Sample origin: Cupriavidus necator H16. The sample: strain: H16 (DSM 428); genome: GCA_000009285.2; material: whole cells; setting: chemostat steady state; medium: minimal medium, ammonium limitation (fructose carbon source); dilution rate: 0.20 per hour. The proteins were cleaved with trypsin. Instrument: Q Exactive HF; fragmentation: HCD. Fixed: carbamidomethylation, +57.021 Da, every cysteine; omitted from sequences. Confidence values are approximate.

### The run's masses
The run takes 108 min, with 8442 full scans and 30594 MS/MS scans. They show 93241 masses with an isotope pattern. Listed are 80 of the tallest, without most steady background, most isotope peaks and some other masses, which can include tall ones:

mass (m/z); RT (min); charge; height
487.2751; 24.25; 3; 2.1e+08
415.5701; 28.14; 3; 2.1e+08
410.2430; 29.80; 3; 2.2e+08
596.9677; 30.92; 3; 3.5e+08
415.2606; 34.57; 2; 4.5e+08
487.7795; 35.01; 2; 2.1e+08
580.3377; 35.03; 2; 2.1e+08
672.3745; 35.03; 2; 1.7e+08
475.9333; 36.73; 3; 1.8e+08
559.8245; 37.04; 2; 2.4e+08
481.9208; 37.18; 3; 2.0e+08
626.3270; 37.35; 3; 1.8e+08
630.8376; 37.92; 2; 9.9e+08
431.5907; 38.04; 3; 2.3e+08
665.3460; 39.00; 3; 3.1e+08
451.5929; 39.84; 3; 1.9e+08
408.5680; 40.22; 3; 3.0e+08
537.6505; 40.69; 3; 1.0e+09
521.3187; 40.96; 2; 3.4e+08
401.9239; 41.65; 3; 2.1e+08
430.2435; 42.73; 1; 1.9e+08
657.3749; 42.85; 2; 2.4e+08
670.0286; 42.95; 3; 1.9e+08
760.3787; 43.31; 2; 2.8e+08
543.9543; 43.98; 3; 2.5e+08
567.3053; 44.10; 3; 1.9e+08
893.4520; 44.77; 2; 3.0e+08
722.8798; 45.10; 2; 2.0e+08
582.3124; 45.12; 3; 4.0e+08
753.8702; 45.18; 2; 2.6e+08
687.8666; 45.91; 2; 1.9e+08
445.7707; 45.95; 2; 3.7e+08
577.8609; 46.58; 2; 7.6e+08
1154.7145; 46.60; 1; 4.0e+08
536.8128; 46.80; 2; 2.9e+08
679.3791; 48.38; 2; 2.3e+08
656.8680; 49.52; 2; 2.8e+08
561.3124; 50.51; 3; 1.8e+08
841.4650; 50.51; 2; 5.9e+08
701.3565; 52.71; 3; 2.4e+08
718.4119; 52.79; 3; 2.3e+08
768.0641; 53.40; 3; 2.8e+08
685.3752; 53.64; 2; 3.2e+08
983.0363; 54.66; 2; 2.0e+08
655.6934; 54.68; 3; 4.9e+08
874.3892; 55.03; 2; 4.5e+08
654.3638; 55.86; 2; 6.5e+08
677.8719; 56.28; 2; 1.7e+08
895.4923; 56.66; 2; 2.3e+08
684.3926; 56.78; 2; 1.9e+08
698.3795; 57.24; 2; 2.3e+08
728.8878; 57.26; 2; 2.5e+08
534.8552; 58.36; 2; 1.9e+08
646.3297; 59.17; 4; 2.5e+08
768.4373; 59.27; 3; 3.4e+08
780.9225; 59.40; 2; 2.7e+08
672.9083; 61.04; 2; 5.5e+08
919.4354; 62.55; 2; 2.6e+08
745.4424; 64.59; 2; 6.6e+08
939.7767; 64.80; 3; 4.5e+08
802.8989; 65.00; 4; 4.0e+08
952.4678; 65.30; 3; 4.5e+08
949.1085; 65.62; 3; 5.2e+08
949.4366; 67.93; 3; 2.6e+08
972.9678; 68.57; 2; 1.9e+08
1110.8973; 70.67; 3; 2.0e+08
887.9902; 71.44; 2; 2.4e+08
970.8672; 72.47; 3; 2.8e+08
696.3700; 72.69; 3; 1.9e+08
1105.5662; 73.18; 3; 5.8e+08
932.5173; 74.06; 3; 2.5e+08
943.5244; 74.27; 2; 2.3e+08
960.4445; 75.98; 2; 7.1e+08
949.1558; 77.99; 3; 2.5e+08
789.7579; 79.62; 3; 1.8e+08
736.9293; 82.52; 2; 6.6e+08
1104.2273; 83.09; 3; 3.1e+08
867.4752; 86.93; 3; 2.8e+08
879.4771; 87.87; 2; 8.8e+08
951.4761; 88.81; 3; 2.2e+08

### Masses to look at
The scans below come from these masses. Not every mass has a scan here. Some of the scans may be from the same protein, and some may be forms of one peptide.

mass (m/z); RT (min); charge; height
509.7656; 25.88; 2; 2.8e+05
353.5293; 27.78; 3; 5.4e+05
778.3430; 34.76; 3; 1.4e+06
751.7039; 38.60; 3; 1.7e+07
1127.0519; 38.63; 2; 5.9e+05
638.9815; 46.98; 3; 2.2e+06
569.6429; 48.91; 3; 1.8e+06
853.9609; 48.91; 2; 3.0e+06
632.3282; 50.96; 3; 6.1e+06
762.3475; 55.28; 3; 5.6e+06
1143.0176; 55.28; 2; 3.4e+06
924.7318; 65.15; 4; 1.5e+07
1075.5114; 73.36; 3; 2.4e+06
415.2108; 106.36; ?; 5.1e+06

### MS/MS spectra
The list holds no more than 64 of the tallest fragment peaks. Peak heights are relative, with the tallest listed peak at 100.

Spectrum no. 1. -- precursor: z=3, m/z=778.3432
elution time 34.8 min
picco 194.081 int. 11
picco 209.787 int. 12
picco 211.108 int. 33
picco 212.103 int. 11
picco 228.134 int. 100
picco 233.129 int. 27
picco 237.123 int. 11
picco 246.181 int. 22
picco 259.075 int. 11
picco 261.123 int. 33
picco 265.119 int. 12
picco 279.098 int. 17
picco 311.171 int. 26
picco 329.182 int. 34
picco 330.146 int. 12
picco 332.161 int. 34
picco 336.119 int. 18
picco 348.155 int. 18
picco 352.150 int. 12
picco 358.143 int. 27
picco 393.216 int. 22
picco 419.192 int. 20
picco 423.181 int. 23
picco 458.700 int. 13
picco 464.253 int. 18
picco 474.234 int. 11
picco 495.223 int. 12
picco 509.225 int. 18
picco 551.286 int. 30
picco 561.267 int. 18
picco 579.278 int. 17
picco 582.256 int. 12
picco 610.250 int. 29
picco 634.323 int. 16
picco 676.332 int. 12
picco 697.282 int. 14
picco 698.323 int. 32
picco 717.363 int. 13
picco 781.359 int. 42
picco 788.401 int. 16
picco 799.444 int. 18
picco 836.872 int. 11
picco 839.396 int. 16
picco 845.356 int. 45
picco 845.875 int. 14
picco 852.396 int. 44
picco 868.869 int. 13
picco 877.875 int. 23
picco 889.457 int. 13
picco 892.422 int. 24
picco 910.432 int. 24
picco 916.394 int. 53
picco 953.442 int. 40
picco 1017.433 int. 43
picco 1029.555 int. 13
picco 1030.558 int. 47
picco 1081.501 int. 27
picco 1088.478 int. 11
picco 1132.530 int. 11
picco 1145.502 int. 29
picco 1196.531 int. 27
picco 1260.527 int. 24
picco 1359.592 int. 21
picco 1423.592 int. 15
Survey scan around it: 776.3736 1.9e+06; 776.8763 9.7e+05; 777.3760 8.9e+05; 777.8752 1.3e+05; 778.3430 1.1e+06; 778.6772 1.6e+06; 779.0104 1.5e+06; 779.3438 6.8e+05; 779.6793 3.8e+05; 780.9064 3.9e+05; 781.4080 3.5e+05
Candidate peptides:
1. VQTYSPYAYDGATAMM(diox)SAM(ox)VK: low, 45%
2. VQTYSPYAYDGATAM(diox)MSAM(ox)VK: low, 40%
Protein: ABC-type transporter, periplasmic component: HAAT family (H16_A3630, Q0K5N4)
Peak assignments (best match): b2-NH3 at 211.11 | b2 at 228.13 | internal PY-CO at 233.13 | internal TY-CO at 237.12 | y2 at 246.18 | internal PY at 261.12 | internal TY at 265.12 | internal YD at 279.10 | b3-H2O at 311.17 | b3 at 329.18 | internal YSP-H2O at 330.15 | internal PYA at 332.16 | internal YDG at 336.12 | internal YSP at 348.16 | internal TYS at 352.15 | y3 at 393.22 | internal SPYA at 419.19 | y7++ at 423.18 | y8++ at 458.70 | y4 at 464.25 | b4-H2O at 474.23 | internal PYAY at 495.22 | y9++ at 509.23 | y5 at 551.29 | b5-H2O at 561.27 | b5 at 579.28 | internal PYAYD at 610.25 | b6 at 676.33 | y7-CH4SO at 781.36 | b7 at 839.40 | y7 at 845.36 | y16-CH4SO++ at 845.88 | y8-CH4SO at 852.40 | y16-H2O++ at 868.87 | y16++ at 877.88 | b8-H2O at 892.42 | b8 at 910.43 | y8 at 916.39 | y9-CH4SO at 953.44 | y9 at 1017.43 | y11-CH4SO at 1081.50 | y10 at 1088.48 | y11 at 1145.50 | y12-CH4SO at 1196.53 | y12 at 1260.53 | y13-CH4SO at 1359.59 | y13 at 1423.59

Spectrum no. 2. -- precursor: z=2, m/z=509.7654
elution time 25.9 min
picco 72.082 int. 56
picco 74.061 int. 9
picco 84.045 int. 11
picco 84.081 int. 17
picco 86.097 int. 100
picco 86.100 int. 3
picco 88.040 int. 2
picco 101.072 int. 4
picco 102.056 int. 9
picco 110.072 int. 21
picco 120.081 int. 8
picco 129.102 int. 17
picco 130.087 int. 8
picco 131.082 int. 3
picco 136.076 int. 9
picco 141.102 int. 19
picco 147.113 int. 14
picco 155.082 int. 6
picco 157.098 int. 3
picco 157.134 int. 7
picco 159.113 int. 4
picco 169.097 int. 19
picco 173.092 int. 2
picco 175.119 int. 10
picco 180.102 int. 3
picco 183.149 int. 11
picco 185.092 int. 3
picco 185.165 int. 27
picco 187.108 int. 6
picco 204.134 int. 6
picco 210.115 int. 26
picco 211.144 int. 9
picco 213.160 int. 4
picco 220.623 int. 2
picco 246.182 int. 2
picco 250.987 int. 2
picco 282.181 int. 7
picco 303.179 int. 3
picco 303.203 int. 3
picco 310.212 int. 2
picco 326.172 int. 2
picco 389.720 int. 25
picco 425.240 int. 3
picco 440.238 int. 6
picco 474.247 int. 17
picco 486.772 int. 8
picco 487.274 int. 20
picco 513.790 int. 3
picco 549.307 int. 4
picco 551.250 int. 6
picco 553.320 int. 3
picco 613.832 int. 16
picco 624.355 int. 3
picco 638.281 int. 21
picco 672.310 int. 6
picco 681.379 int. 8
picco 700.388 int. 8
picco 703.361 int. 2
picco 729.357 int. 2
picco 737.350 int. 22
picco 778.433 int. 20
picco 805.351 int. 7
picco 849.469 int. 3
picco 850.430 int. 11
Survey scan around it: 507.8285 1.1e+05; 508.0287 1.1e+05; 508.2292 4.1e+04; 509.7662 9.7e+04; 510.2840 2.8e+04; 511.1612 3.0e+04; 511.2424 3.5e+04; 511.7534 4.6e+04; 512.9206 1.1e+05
Candidate peptides:
1. APLVSGEMSK: high, 99%
Protein: ABC-type transporter, periplasmic component: HAAT family (H16_A3630, Q0K5N4)
Peak assignments: imm V at 72.08 | imm E-H2O at 84.05 | imm K-NH3 at 84.08 | imm L/I at 86.10 | imm E at 102.06 | y1-H2O at 129.10 | y1-NH3 at 130.09 | a2 at 141.10 | y1 at 147.11 | internal VS-CO at 159.11 | b2 at 169.10 | internal PL-CO at 183.15 | internal LV-CO at 185.17 | internal VS at 187.11 | internal PL at 211.14 | internal LV at 213.16 | b3 at 282.18 | internal PLV at 310.21 | y9++ at 474.25 | y5 at 551.25 | y6 at 638.28 | y7 at 737.35 | y8 at 850.43
Likely also present: QTLM(ox)SVAPGALHQR, charge 3, m/z 508.94; its peaks: y1 at 175.12 | y2 at 303.18 | y3 at 440.24 | y4 at 553.32 | y5 at 624.36 | y6 at 681.38 | y7 at 778.43 | y8 at 849.47

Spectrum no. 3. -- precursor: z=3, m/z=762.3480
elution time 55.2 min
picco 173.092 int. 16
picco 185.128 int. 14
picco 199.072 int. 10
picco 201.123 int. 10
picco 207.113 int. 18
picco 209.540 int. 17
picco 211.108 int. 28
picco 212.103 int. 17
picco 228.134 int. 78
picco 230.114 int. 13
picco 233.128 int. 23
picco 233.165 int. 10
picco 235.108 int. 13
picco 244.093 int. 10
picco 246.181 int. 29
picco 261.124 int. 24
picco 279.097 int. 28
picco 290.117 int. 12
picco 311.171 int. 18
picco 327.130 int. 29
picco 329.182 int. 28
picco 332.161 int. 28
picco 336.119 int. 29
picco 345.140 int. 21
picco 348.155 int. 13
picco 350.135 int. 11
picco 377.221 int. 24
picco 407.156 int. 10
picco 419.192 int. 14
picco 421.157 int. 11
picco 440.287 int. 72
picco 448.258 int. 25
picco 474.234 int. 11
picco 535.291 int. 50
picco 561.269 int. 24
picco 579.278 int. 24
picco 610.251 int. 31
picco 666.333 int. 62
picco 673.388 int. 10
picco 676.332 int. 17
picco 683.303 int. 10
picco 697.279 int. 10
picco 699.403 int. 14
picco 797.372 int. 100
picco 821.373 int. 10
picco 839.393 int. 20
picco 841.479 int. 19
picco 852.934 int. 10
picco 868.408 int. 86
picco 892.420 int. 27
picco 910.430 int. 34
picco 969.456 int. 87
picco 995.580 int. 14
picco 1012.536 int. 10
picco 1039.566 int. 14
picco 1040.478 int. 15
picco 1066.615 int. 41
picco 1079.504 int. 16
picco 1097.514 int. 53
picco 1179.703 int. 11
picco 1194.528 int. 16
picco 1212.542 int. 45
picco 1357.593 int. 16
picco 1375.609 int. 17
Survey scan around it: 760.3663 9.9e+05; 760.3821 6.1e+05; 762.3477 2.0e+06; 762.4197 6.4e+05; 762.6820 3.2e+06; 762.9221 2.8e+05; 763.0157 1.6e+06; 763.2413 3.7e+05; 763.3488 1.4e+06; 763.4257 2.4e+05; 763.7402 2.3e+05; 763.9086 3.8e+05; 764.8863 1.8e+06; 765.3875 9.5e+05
Candidate peptides:
1. VQTYSPYAYDGATAMMSAMVK: high, 99%
Protein: ABC-type transporter, periplasmic component: HAAT family (H16_A3630, Q0K5N4)
Peak assignments: internal AT at 173.09 | internal YA-CO at 207.11 | b2-NH3 at 211.11 | internal QT-H2O at 212.10 | b2 at 228.13 | internal QT at 230.11 | internal PY-CO at 233.13 | internal YA at 235.11 | internal DGA at 244.09 | y2 at 246.18 | internal PY at 261.12 | internal YD at 279.10 | internal MSA at 290.12 | b3-H2O at 311.17 | b3 at 329.18 | internal PYA at 332.16 | internal YDG at 336.12 | internal DGAT at 345.14 | internal YSP at 348.16 | internal AYD at 350.14 | y3 at 377.22 | internal AYDG at 407.16 | internal SPYA at 419.19 | internal AMMS at 421.16 | y4 at 448.26 | b4-H2O at 474.23 | y5 at 535.29 | b5-H2O at 561.27 | b5 at 579.28 | internal PYAYD at 610.25 | y6 at 666.33 | b6 at 676.33 | y7 at 797.37 | b7 at 839.39 | y8 at 868.41 | b8-H2O at 892.42 | b8 at 910.43 | y9 at 969.46 | y11-H2O at 1079.50 | y11 at 1097.51 | y12-H2O at 1194.53 | y12 at 1212.54 | y13-H2O at 1357.59 | y13 at 1375.61

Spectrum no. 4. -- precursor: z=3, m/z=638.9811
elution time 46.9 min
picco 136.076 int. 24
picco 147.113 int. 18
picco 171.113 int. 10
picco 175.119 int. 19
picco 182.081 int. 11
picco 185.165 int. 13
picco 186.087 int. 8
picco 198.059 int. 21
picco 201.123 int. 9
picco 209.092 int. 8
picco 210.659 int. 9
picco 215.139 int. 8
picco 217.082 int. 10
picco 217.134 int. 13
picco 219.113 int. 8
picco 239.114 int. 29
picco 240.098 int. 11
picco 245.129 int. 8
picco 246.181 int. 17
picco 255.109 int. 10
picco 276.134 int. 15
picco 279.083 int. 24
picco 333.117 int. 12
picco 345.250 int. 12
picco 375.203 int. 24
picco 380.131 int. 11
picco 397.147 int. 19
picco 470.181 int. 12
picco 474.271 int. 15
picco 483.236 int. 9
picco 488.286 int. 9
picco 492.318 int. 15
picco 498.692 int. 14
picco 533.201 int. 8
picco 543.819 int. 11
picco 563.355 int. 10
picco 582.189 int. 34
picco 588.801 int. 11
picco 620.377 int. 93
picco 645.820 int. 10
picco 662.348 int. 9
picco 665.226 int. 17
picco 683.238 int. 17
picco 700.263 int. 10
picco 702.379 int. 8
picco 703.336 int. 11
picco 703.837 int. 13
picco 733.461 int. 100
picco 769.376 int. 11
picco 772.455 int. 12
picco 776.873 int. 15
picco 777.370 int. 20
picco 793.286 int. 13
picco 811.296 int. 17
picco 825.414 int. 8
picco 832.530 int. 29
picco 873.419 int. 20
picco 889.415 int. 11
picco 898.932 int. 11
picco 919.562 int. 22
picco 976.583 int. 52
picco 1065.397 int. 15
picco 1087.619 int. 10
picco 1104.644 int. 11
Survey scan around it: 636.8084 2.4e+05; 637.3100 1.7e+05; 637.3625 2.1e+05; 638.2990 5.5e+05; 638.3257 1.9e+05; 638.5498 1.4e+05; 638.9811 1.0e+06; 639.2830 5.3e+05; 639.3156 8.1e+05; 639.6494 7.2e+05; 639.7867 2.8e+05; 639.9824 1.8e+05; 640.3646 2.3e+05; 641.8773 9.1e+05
Candidate peptides:
1. M(ox)MTSDTQQGSVIGAFVVK: medium, 80%
2. MM(ox)TSDTQQGSVIGAFVVK: very low, 20%
Protein: ABC-type transporter, periplasmic component: HAAT family (H16_A3630, Q0K5N4)
Peak assignments (best match): y1 at 147.11 | internal IG at 171.11 | internal QG at 186.09 | internal DT at 217.08 | internal AF at 219.11 | y2 at 246.18 | internal GAF at 276.13 | b2 at 279.08 | y3 at 345.25 | internal GAFV at 375.20 | b3 at 380.13 | y4 at 492.32 | y11-H2O++ at 543.82 | y5 at 563.36 | b5 at 582.19 | y6 at 620.38 | b6-H2O at 665.23 | b6 at 683.24 | y7 at 733.46 | b7-H2O at 793.29 | b7 at 811.30 | y8 at 832.53 | y9 at 919.56 | y10 at 976.58 | b10-H2O at 1065.40 | y11-NH3 at 1087.62 | y11 at 1104.64

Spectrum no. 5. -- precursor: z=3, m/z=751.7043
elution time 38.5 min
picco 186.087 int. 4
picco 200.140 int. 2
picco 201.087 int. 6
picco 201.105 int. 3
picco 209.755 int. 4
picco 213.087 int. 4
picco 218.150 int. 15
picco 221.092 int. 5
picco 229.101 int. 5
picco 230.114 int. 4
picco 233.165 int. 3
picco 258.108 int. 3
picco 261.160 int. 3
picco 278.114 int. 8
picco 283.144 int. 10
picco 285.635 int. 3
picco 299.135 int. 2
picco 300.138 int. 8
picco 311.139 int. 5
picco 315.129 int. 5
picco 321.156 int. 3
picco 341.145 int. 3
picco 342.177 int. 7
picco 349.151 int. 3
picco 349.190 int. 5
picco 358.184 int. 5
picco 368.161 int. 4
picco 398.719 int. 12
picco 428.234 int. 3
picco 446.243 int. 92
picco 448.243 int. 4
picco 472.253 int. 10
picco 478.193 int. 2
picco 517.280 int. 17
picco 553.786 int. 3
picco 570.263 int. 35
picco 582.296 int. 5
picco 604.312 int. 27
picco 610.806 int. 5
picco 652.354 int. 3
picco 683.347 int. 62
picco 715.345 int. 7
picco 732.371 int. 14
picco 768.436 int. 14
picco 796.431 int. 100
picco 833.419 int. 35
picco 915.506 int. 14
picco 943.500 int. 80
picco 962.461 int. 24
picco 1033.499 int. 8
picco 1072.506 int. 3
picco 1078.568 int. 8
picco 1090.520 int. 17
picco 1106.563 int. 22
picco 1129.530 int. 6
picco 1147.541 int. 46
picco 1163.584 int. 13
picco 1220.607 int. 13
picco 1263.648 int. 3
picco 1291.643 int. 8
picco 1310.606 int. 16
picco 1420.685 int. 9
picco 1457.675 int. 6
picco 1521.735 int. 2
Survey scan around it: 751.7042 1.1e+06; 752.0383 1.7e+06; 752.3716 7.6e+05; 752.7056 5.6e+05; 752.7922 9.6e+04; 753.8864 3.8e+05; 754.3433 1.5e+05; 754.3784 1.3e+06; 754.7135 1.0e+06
Candidate peptides:
1. RSNPDIIFYGGAETQSAPMAK: high, 99%
Protein: ABC-type transporter, periplasmic component: HAAT family (H16_A3630, Q0K5N4)
Peak assignments: internal GGA at 186.09 | y2-H2O at 200.14 | internal AE at 201.09 | internal PM-CO at 201.11 | internal PD at 213.09 | y2 at 218.15 | internal YG at 221.09 | internal PM at 229.10 | internal TQ at 230.11 | internal IF-CO at 233.17 | internal GAE at 258.11 | internal IF at 261.16 | internal YGG at 278.11 | internal FY-CO at 283.14 | b5++ at 285.64 | internal SNP at 299.14 | internal APM at 300.14 | internal FY at 311.14 | internal GGAE at 315.13 | b6++ at 342.18 | internal YGGA at 349.15 | y3 at 349.19 | b3 at 358.18 | internal FYG at 368.16 | b7++ at 398.72 | y4-H2O at 428.23 | y4 at 446.24 | b8++ at 472.25 | y5 at 517.28 | b9++ at 553.79 | b5 at 570.26 | b10++ at 582.30 | y6 at 604.31 | b11++ at 610.81 | b6 at 683.35 | y7-NH3 at 715.35 | y7 at 732.37 | a7 at 768.44 | b7 at 796.43 | y8 at 833.42 | a8 at 915.51 | b8 at 943.50 | y9 at 962.46 | y10 at 1033.50 | y11-H2O at 1072.51 | a9 at 1078.57 | y11 at 1090.52 | b9 at 1106.56 | y12-H2O at 1129.53 | y12 at 1147.54 | b10 at 1163.58 | b11 at 1220.61 | a12 at 1263.65 | b12 at 1291.64 | y13 at 1310.61 | b13 at 1420.69 | y14 at 1457.68 | b14 at 1521.74

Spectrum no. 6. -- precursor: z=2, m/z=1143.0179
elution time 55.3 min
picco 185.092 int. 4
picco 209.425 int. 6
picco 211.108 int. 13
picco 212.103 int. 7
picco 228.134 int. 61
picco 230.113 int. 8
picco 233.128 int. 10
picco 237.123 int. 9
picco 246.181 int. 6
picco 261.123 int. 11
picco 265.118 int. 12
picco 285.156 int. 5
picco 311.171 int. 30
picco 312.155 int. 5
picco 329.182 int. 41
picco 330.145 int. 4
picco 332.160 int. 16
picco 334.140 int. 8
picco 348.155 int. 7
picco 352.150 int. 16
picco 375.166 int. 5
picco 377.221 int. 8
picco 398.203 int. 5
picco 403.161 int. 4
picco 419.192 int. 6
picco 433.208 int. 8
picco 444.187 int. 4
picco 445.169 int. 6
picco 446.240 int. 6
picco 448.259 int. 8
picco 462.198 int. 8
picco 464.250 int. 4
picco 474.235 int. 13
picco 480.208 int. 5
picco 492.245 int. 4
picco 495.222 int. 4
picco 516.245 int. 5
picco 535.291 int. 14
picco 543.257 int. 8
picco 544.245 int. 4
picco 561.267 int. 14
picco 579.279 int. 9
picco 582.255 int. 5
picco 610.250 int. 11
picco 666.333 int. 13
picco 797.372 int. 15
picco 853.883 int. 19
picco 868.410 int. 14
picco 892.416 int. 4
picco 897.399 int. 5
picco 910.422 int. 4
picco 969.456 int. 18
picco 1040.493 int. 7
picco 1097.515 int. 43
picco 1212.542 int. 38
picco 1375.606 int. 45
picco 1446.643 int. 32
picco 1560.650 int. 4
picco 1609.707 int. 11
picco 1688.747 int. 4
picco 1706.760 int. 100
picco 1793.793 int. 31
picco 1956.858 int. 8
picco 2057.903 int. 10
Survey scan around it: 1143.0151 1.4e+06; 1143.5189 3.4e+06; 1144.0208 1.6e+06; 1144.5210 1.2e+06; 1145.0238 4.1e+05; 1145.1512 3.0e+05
The same neutral mass as scan 3, in a different charge state and at about the same time. Recurring here: that scan's y5, y6, y7, y8, y9, y11, y12 and y13.
Candidate peptides:
1. VQTYSPYAYDGATAMMSAMVK: high, 99%
Protein: ABC-type transporter, periplasmic component: HAAT family (H16_A3630, Q0K5N4)
Peak assignments: internal SP at 185.09 | b2-NH3 at 211.11 | internal QT-H2O at 212.10 | b2 at 228.13 | internal QT at 230.11 | internal PY-CO at 233.13 | internal TY-CO at 237.12 | y2 at 246.18 | internal PY at 261.12 | internal TY at 265.12 | b3-H2O at 311.17 | b3-NH3 at 312.16 | b3 at 329.18 | internal YSP-H2O at 330.15 | internal PYA at 332.16 | internal TYS-H2O at 334.14 | internal YSP at 348.16 | internal TYS at 352.15 | y3 at 377.22 | internal SPYA at 419.19 | y4 at 448.26 | a4 at 464.25 | b4-H2O at 474.24 | internal QTYS at 480.21 | b4 at 492.25 | internal PYAY at 495.22 | y5 at 535.29 | b5-H2O at 561.27 | b5 at 579.28 | internal PYAYD at 610.25 | y6 at 666.33 | y7 at 797.37 | y16++ at 853.88 | y8 at 868.41 | b8-H2O at 892.42 | y17++ at 897.40 | b8 at 910.42 | y9 at 969.46 | y10 at 1040.49 | y11 at 1097.52 | y12 at 1212.54 | y13 at 1375.61 | y14 at 1446.64 | y15 at 1609.71 | y16-H2O at 1688.75 | y16 at 1706.76 | y17 at 1793.79 | y18 at 1956.86 | y19 at 2057.90

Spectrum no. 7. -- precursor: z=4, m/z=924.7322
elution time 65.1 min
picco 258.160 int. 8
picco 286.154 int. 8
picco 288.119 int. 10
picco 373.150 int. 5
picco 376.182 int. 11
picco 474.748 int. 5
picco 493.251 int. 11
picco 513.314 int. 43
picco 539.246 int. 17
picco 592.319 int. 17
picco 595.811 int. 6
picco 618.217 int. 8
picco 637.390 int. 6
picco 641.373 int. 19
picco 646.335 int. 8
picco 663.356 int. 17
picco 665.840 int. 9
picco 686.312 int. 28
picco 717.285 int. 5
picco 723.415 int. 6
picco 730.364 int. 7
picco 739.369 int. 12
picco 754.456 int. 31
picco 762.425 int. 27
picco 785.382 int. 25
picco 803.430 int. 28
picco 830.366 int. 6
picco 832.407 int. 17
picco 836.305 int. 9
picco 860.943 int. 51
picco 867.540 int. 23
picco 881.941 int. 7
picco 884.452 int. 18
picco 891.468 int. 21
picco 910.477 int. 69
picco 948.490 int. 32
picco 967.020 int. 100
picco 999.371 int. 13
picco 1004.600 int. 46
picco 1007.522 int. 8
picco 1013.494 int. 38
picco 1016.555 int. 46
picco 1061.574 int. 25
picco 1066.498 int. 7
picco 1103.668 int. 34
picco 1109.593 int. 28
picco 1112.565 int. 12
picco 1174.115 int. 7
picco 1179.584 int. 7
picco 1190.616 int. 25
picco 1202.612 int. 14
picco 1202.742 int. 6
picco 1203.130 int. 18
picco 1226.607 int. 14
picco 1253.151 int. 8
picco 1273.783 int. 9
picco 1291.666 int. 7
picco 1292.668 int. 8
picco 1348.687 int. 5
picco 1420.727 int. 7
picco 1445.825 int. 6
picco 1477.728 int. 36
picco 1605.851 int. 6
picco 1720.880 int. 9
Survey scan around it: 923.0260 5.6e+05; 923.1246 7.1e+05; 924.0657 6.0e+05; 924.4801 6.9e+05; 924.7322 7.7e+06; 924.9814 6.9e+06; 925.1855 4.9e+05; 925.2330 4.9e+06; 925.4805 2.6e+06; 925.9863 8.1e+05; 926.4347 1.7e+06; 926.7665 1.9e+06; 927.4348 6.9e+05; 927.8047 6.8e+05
Candidate peptides:
1. GAGGHIVAVEGLETGEWVLVDCGDAVVHILQPQLR selected as M+1: high, 99%
Protein: Ribosomal silencing factor RsfS (rsfS, Q0KD63)
Peak assignments: internal WV-CO at 258.16 | internal WV at 286.15 | internal ETG at 288.12 | internal GEW at 373.15 | b11++ at 474.75 | b6 at 493.25 | y4 at 513.31 | b7 at 592.32 | b13++ at 595.81 | y11++ at 637.39 | y5 at 641.37 | b14++ at 646.34 | b8 at 663.36 | b15-H2O++ at 665.84 | y13++ at 723.42 | b16-H2O++ at 730.36 | b16++ at 739.37 | y6 at 754.46 | b9 at 762.43 | y14++ at 803.43 | b17++ at 832.41 | y15++ at 860.94 | y7 at 867.54 | b18++ at 881.94 | b10 at 891.47 | y16++ at 910.48 | b11 at 948.49 | y17++ at 967.02 | y8 at 1004.60 | y18++ at 1016.56 | b12 at 1061.57 | y9 at 1103.67 | y19++ at 1109.59 | y20++ at 1174.12 | b13 at 1190.62 | y10 at 1202.74 | y22++ at 1253.15 | y11 at 1273.78 | b14 at 1291.67 | b14 iso1 at 1292.67 | b15 at 1348.69 | y13 at 1445.83 | b16 at 1477.73 | y14 at 1605.85 | y15 at 1720.88

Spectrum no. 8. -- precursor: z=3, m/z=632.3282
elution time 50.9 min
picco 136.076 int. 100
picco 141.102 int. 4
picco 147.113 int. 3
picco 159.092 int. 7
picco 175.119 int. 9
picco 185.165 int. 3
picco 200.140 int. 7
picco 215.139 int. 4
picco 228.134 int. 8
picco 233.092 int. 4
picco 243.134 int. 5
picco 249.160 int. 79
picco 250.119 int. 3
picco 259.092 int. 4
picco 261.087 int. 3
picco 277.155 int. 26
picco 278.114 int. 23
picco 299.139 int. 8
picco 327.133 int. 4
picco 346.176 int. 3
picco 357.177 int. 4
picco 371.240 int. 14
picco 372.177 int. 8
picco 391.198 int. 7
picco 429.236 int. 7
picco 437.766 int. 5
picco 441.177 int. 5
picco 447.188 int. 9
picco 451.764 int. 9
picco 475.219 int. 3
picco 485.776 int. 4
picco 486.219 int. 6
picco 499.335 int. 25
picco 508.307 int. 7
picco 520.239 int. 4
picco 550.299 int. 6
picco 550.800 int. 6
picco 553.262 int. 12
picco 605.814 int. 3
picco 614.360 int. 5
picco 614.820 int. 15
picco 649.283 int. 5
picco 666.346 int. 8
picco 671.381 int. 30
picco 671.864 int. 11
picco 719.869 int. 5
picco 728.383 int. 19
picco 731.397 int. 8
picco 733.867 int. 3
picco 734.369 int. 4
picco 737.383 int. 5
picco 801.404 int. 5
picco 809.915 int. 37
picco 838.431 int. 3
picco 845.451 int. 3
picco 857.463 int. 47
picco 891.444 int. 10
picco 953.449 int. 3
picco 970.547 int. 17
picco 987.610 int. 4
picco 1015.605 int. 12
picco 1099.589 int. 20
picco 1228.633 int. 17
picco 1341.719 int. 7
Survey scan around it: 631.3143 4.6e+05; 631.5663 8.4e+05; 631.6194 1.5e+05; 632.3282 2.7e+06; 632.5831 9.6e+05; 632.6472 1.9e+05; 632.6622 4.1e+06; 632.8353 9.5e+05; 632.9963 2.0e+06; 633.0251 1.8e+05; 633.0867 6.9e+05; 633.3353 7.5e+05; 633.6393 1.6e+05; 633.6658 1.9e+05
Candidate peptides:
1. LYYNLEEIWGDKPVR: high, 99%
Protein: Ribosomal silencing factor RsfS (rsfS, Q0KD63)
Peak assignments: imm Y at 136.08 | imm W at 159.09 | y1 at 175.12 | internal NL-CO at 200.14 | internal LE-CO at 215.14 | internal NL at 228.13 | internal LE at 243.13 | a2 at 249.16 | internal YN-CO at 250.12 | internal EE at 259.09 | b2 at 277.16 | internal YN at 278.11 | internal YY-CO at 299.14 | internal YY at 327.13 | internal NLE at 357.18 | y3 at 371.24 | internal LEE at 372.18 | internal YNL at 391.20 | y7++ at 429.24 | internal YYN at 441.18 | y8++ at 485.78 | internal NLEE at 486.22 | y4 at 499.34 | internal YNLE at 520.24 | y9++ at 550.30 | y9++ iso1 at 550.80 | y10-H2O++ at 605.81 | y5 at 614.36 | y10++ at 614.82 | y6 at 671.38 | y12-NH3++ at 719.87 | y12++ at 728.38 | y13-NH3++ at 801.40 | y13++ at 809.92 | y7 at 857.46 | y14++ at 891.44 | y8 at 970.55 | y9 at 1099.59 | y10 at 1228.63 | y11 at 1341.72
Likely also present: LVRHEGPLLPSFDLDTALGGYEK, charge 4, m/z 632.59; its peaks: y1 at 147.11 | y5 at 553.26 | y6 at 666.35 | y7 at 737.38 | y8 at 838.43 | b9 at 1015.61

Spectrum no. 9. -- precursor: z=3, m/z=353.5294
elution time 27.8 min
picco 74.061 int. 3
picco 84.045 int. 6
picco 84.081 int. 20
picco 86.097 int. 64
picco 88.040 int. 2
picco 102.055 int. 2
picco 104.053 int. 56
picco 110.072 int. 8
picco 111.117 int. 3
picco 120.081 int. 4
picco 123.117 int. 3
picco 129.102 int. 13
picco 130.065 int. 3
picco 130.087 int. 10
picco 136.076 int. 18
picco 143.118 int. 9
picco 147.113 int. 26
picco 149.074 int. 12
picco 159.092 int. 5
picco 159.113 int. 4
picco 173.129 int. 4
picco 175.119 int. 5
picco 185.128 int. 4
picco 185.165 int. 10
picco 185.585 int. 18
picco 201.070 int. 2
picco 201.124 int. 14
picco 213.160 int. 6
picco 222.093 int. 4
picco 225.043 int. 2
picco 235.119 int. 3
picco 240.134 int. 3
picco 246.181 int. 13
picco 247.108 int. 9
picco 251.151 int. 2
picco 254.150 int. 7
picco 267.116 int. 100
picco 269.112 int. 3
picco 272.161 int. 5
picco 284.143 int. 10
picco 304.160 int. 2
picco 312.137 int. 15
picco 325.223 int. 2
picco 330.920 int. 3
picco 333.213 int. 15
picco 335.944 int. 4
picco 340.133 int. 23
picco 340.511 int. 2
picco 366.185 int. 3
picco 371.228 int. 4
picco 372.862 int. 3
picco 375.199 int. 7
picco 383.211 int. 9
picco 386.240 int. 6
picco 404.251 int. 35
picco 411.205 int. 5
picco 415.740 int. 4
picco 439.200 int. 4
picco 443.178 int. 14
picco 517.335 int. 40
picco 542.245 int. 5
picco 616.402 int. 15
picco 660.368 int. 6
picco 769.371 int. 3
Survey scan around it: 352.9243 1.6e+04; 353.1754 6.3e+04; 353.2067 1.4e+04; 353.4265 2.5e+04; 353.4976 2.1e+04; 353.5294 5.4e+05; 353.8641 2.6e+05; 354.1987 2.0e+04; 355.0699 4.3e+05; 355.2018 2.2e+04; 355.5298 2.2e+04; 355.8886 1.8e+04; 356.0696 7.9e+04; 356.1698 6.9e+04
Candidate peptides:
1. AIVDGLEDVK: medium, 65%
2. VFHRDASVK: very low, 10%
Protein: Ribosomal silencing factor RsfS (rsfS, Q0KD63), if the peptide is right
Peak assignments (best match): y1++ at 74.06 | imm E-H2O at 84.05 | imm K-NH3 at 84.08 | imm L/I at 86.10 | imm D at 88.04 | imm E at 102.06 | y1-H2O at 129.10 | y1-NH3 at 130.09 | y1 at 147.11 | b2 at 185.13 | y2 at 246.18

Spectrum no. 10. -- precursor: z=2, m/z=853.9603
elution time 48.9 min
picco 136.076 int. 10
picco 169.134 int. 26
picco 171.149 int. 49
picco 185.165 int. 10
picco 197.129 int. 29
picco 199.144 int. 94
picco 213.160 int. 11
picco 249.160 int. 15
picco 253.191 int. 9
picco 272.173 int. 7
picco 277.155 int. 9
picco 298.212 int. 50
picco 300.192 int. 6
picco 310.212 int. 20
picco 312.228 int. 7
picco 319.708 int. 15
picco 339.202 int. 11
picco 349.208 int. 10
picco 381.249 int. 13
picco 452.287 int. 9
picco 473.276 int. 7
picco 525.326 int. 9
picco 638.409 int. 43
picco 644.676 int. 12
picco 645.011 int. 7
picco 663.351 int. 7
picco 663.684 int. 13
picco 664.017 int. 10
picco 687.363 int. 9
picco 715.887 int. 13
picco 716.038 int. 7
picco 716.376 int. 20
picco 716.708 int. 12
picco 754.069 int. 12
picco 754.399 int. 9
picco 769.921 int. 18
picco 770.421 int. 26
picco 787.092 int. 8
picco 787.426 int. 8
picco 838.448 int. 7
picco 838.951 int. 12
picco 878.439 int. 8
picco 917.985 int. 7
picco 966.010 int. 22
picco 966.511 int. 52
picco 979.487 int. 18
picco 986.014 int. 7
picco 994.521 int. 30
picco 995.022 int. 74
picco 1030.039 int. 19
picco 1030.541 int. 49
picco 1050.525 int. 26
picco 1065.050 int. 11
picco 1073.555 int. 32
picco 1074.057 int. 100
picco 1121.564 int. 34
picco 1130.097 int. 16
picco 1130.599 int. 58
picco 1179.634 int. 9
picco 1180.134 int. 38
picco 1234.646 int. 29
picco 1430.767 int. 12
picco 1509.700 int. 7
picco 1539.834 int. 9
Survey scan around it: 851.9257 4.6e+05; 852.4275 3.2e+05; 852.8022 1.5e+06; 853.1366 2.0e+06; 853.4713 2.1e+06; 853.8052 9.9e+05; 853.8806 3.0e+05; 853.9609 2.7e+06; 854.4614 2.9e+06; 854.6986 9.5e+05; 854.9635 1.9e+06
Candidate peptides:
1. YLPVLAATNMQGVTTK: fairly high, 90%
Protein: ABC-type transporter, periplasmic component: HAAT family (H16_A3630, Q0K5N4)
Peak assignments: imm Y at 136.08 | a2 at 249.16 | b2 at 277.16 | y3 at 349.21 | b4 at 473.28 | y14++ at 715.89 | y8 at 878.44 | y9 at 979.49 | y10 at 1050.53 | y11 at 1121.56 | y12 at 1234.65 | y14 at 1430.77

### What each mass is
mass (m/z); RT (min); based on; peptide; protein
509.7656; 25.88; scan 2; APLVSGEMSK; ABC-type transporter, periplasmic component: HAAT family (Q0K5N4)
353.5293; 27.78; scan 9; AIVDGLEDVK (uncertain); rsfS, if the peptide is right
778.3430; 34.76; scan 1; VQTYSPYAYDGATAMM(diox)SAM(ox)VK (site uncertain); ABC-type transporter, periplasmic component: HAAT family (Q0K5N4)
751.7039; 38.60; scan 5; RSNPDIIFYGGAETQSAPMAK; ABC-type transporter, periplasmic component: HAAT family (Q0K5N4)
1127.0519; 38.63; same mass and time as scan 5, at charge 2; RSNPDIIFYGGAETQSAPMAK; ABC-type transporter, periplasmic component: HAAT family (Q0K5N4)
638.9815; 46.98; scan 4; M(ox)MTSDTQQGSVIGAFVVK (site uncertain); ABC-type transporter, periplasmic component: HAAT family (Q0K5N4)
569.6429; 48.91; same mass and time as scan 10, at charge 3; YLPVLAATNMQGVTTK; ABC-type transporter, periplasmic component: HAAT family (Q0K5N4)
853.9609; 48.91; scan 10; YLPVLAATNMQGVTTK; ABC-type transporter, periplasmic component: HAAT family (Q0K5N4)
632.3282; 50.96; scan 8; LYYNLEEIWGDKPVR; rsfS
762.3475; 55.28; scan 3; VQTYSPYAYDGATAMMSAMVK; ABC-type transporter, periplasmic component: HAAT family (Q0K5N4)
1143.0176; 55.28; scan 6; VQTYSPYAYDGATAMMSAMVK; ABC-type transporter, periplasmic component: HAAT family (Q0K5N4)
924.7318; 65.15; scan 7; GAGGHIVAVEGLETGEWVLVDCGDAVVHILQPQLR selected as M+1; rsfS
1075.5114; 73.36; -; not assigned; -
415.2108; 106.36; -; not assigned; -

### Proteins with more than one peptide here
- Scans 1, 2, 3, 4, 5, 6 and 10: 5 peptides of ABC-type transporter, periplasmic component: HAAT family (H16_A3630, Q0K5N4). These scans cover residues 148-165, 222-242, 251-260, 305-325 and 334-349 of its 383 residues.
- Scans 7 and 8: 2 peptides of Ribosomal silencing factor RsfS (rsfS, Q0KD63). These scans cover residues 61-110 of its 245 residues. Scan 9 may belong here too.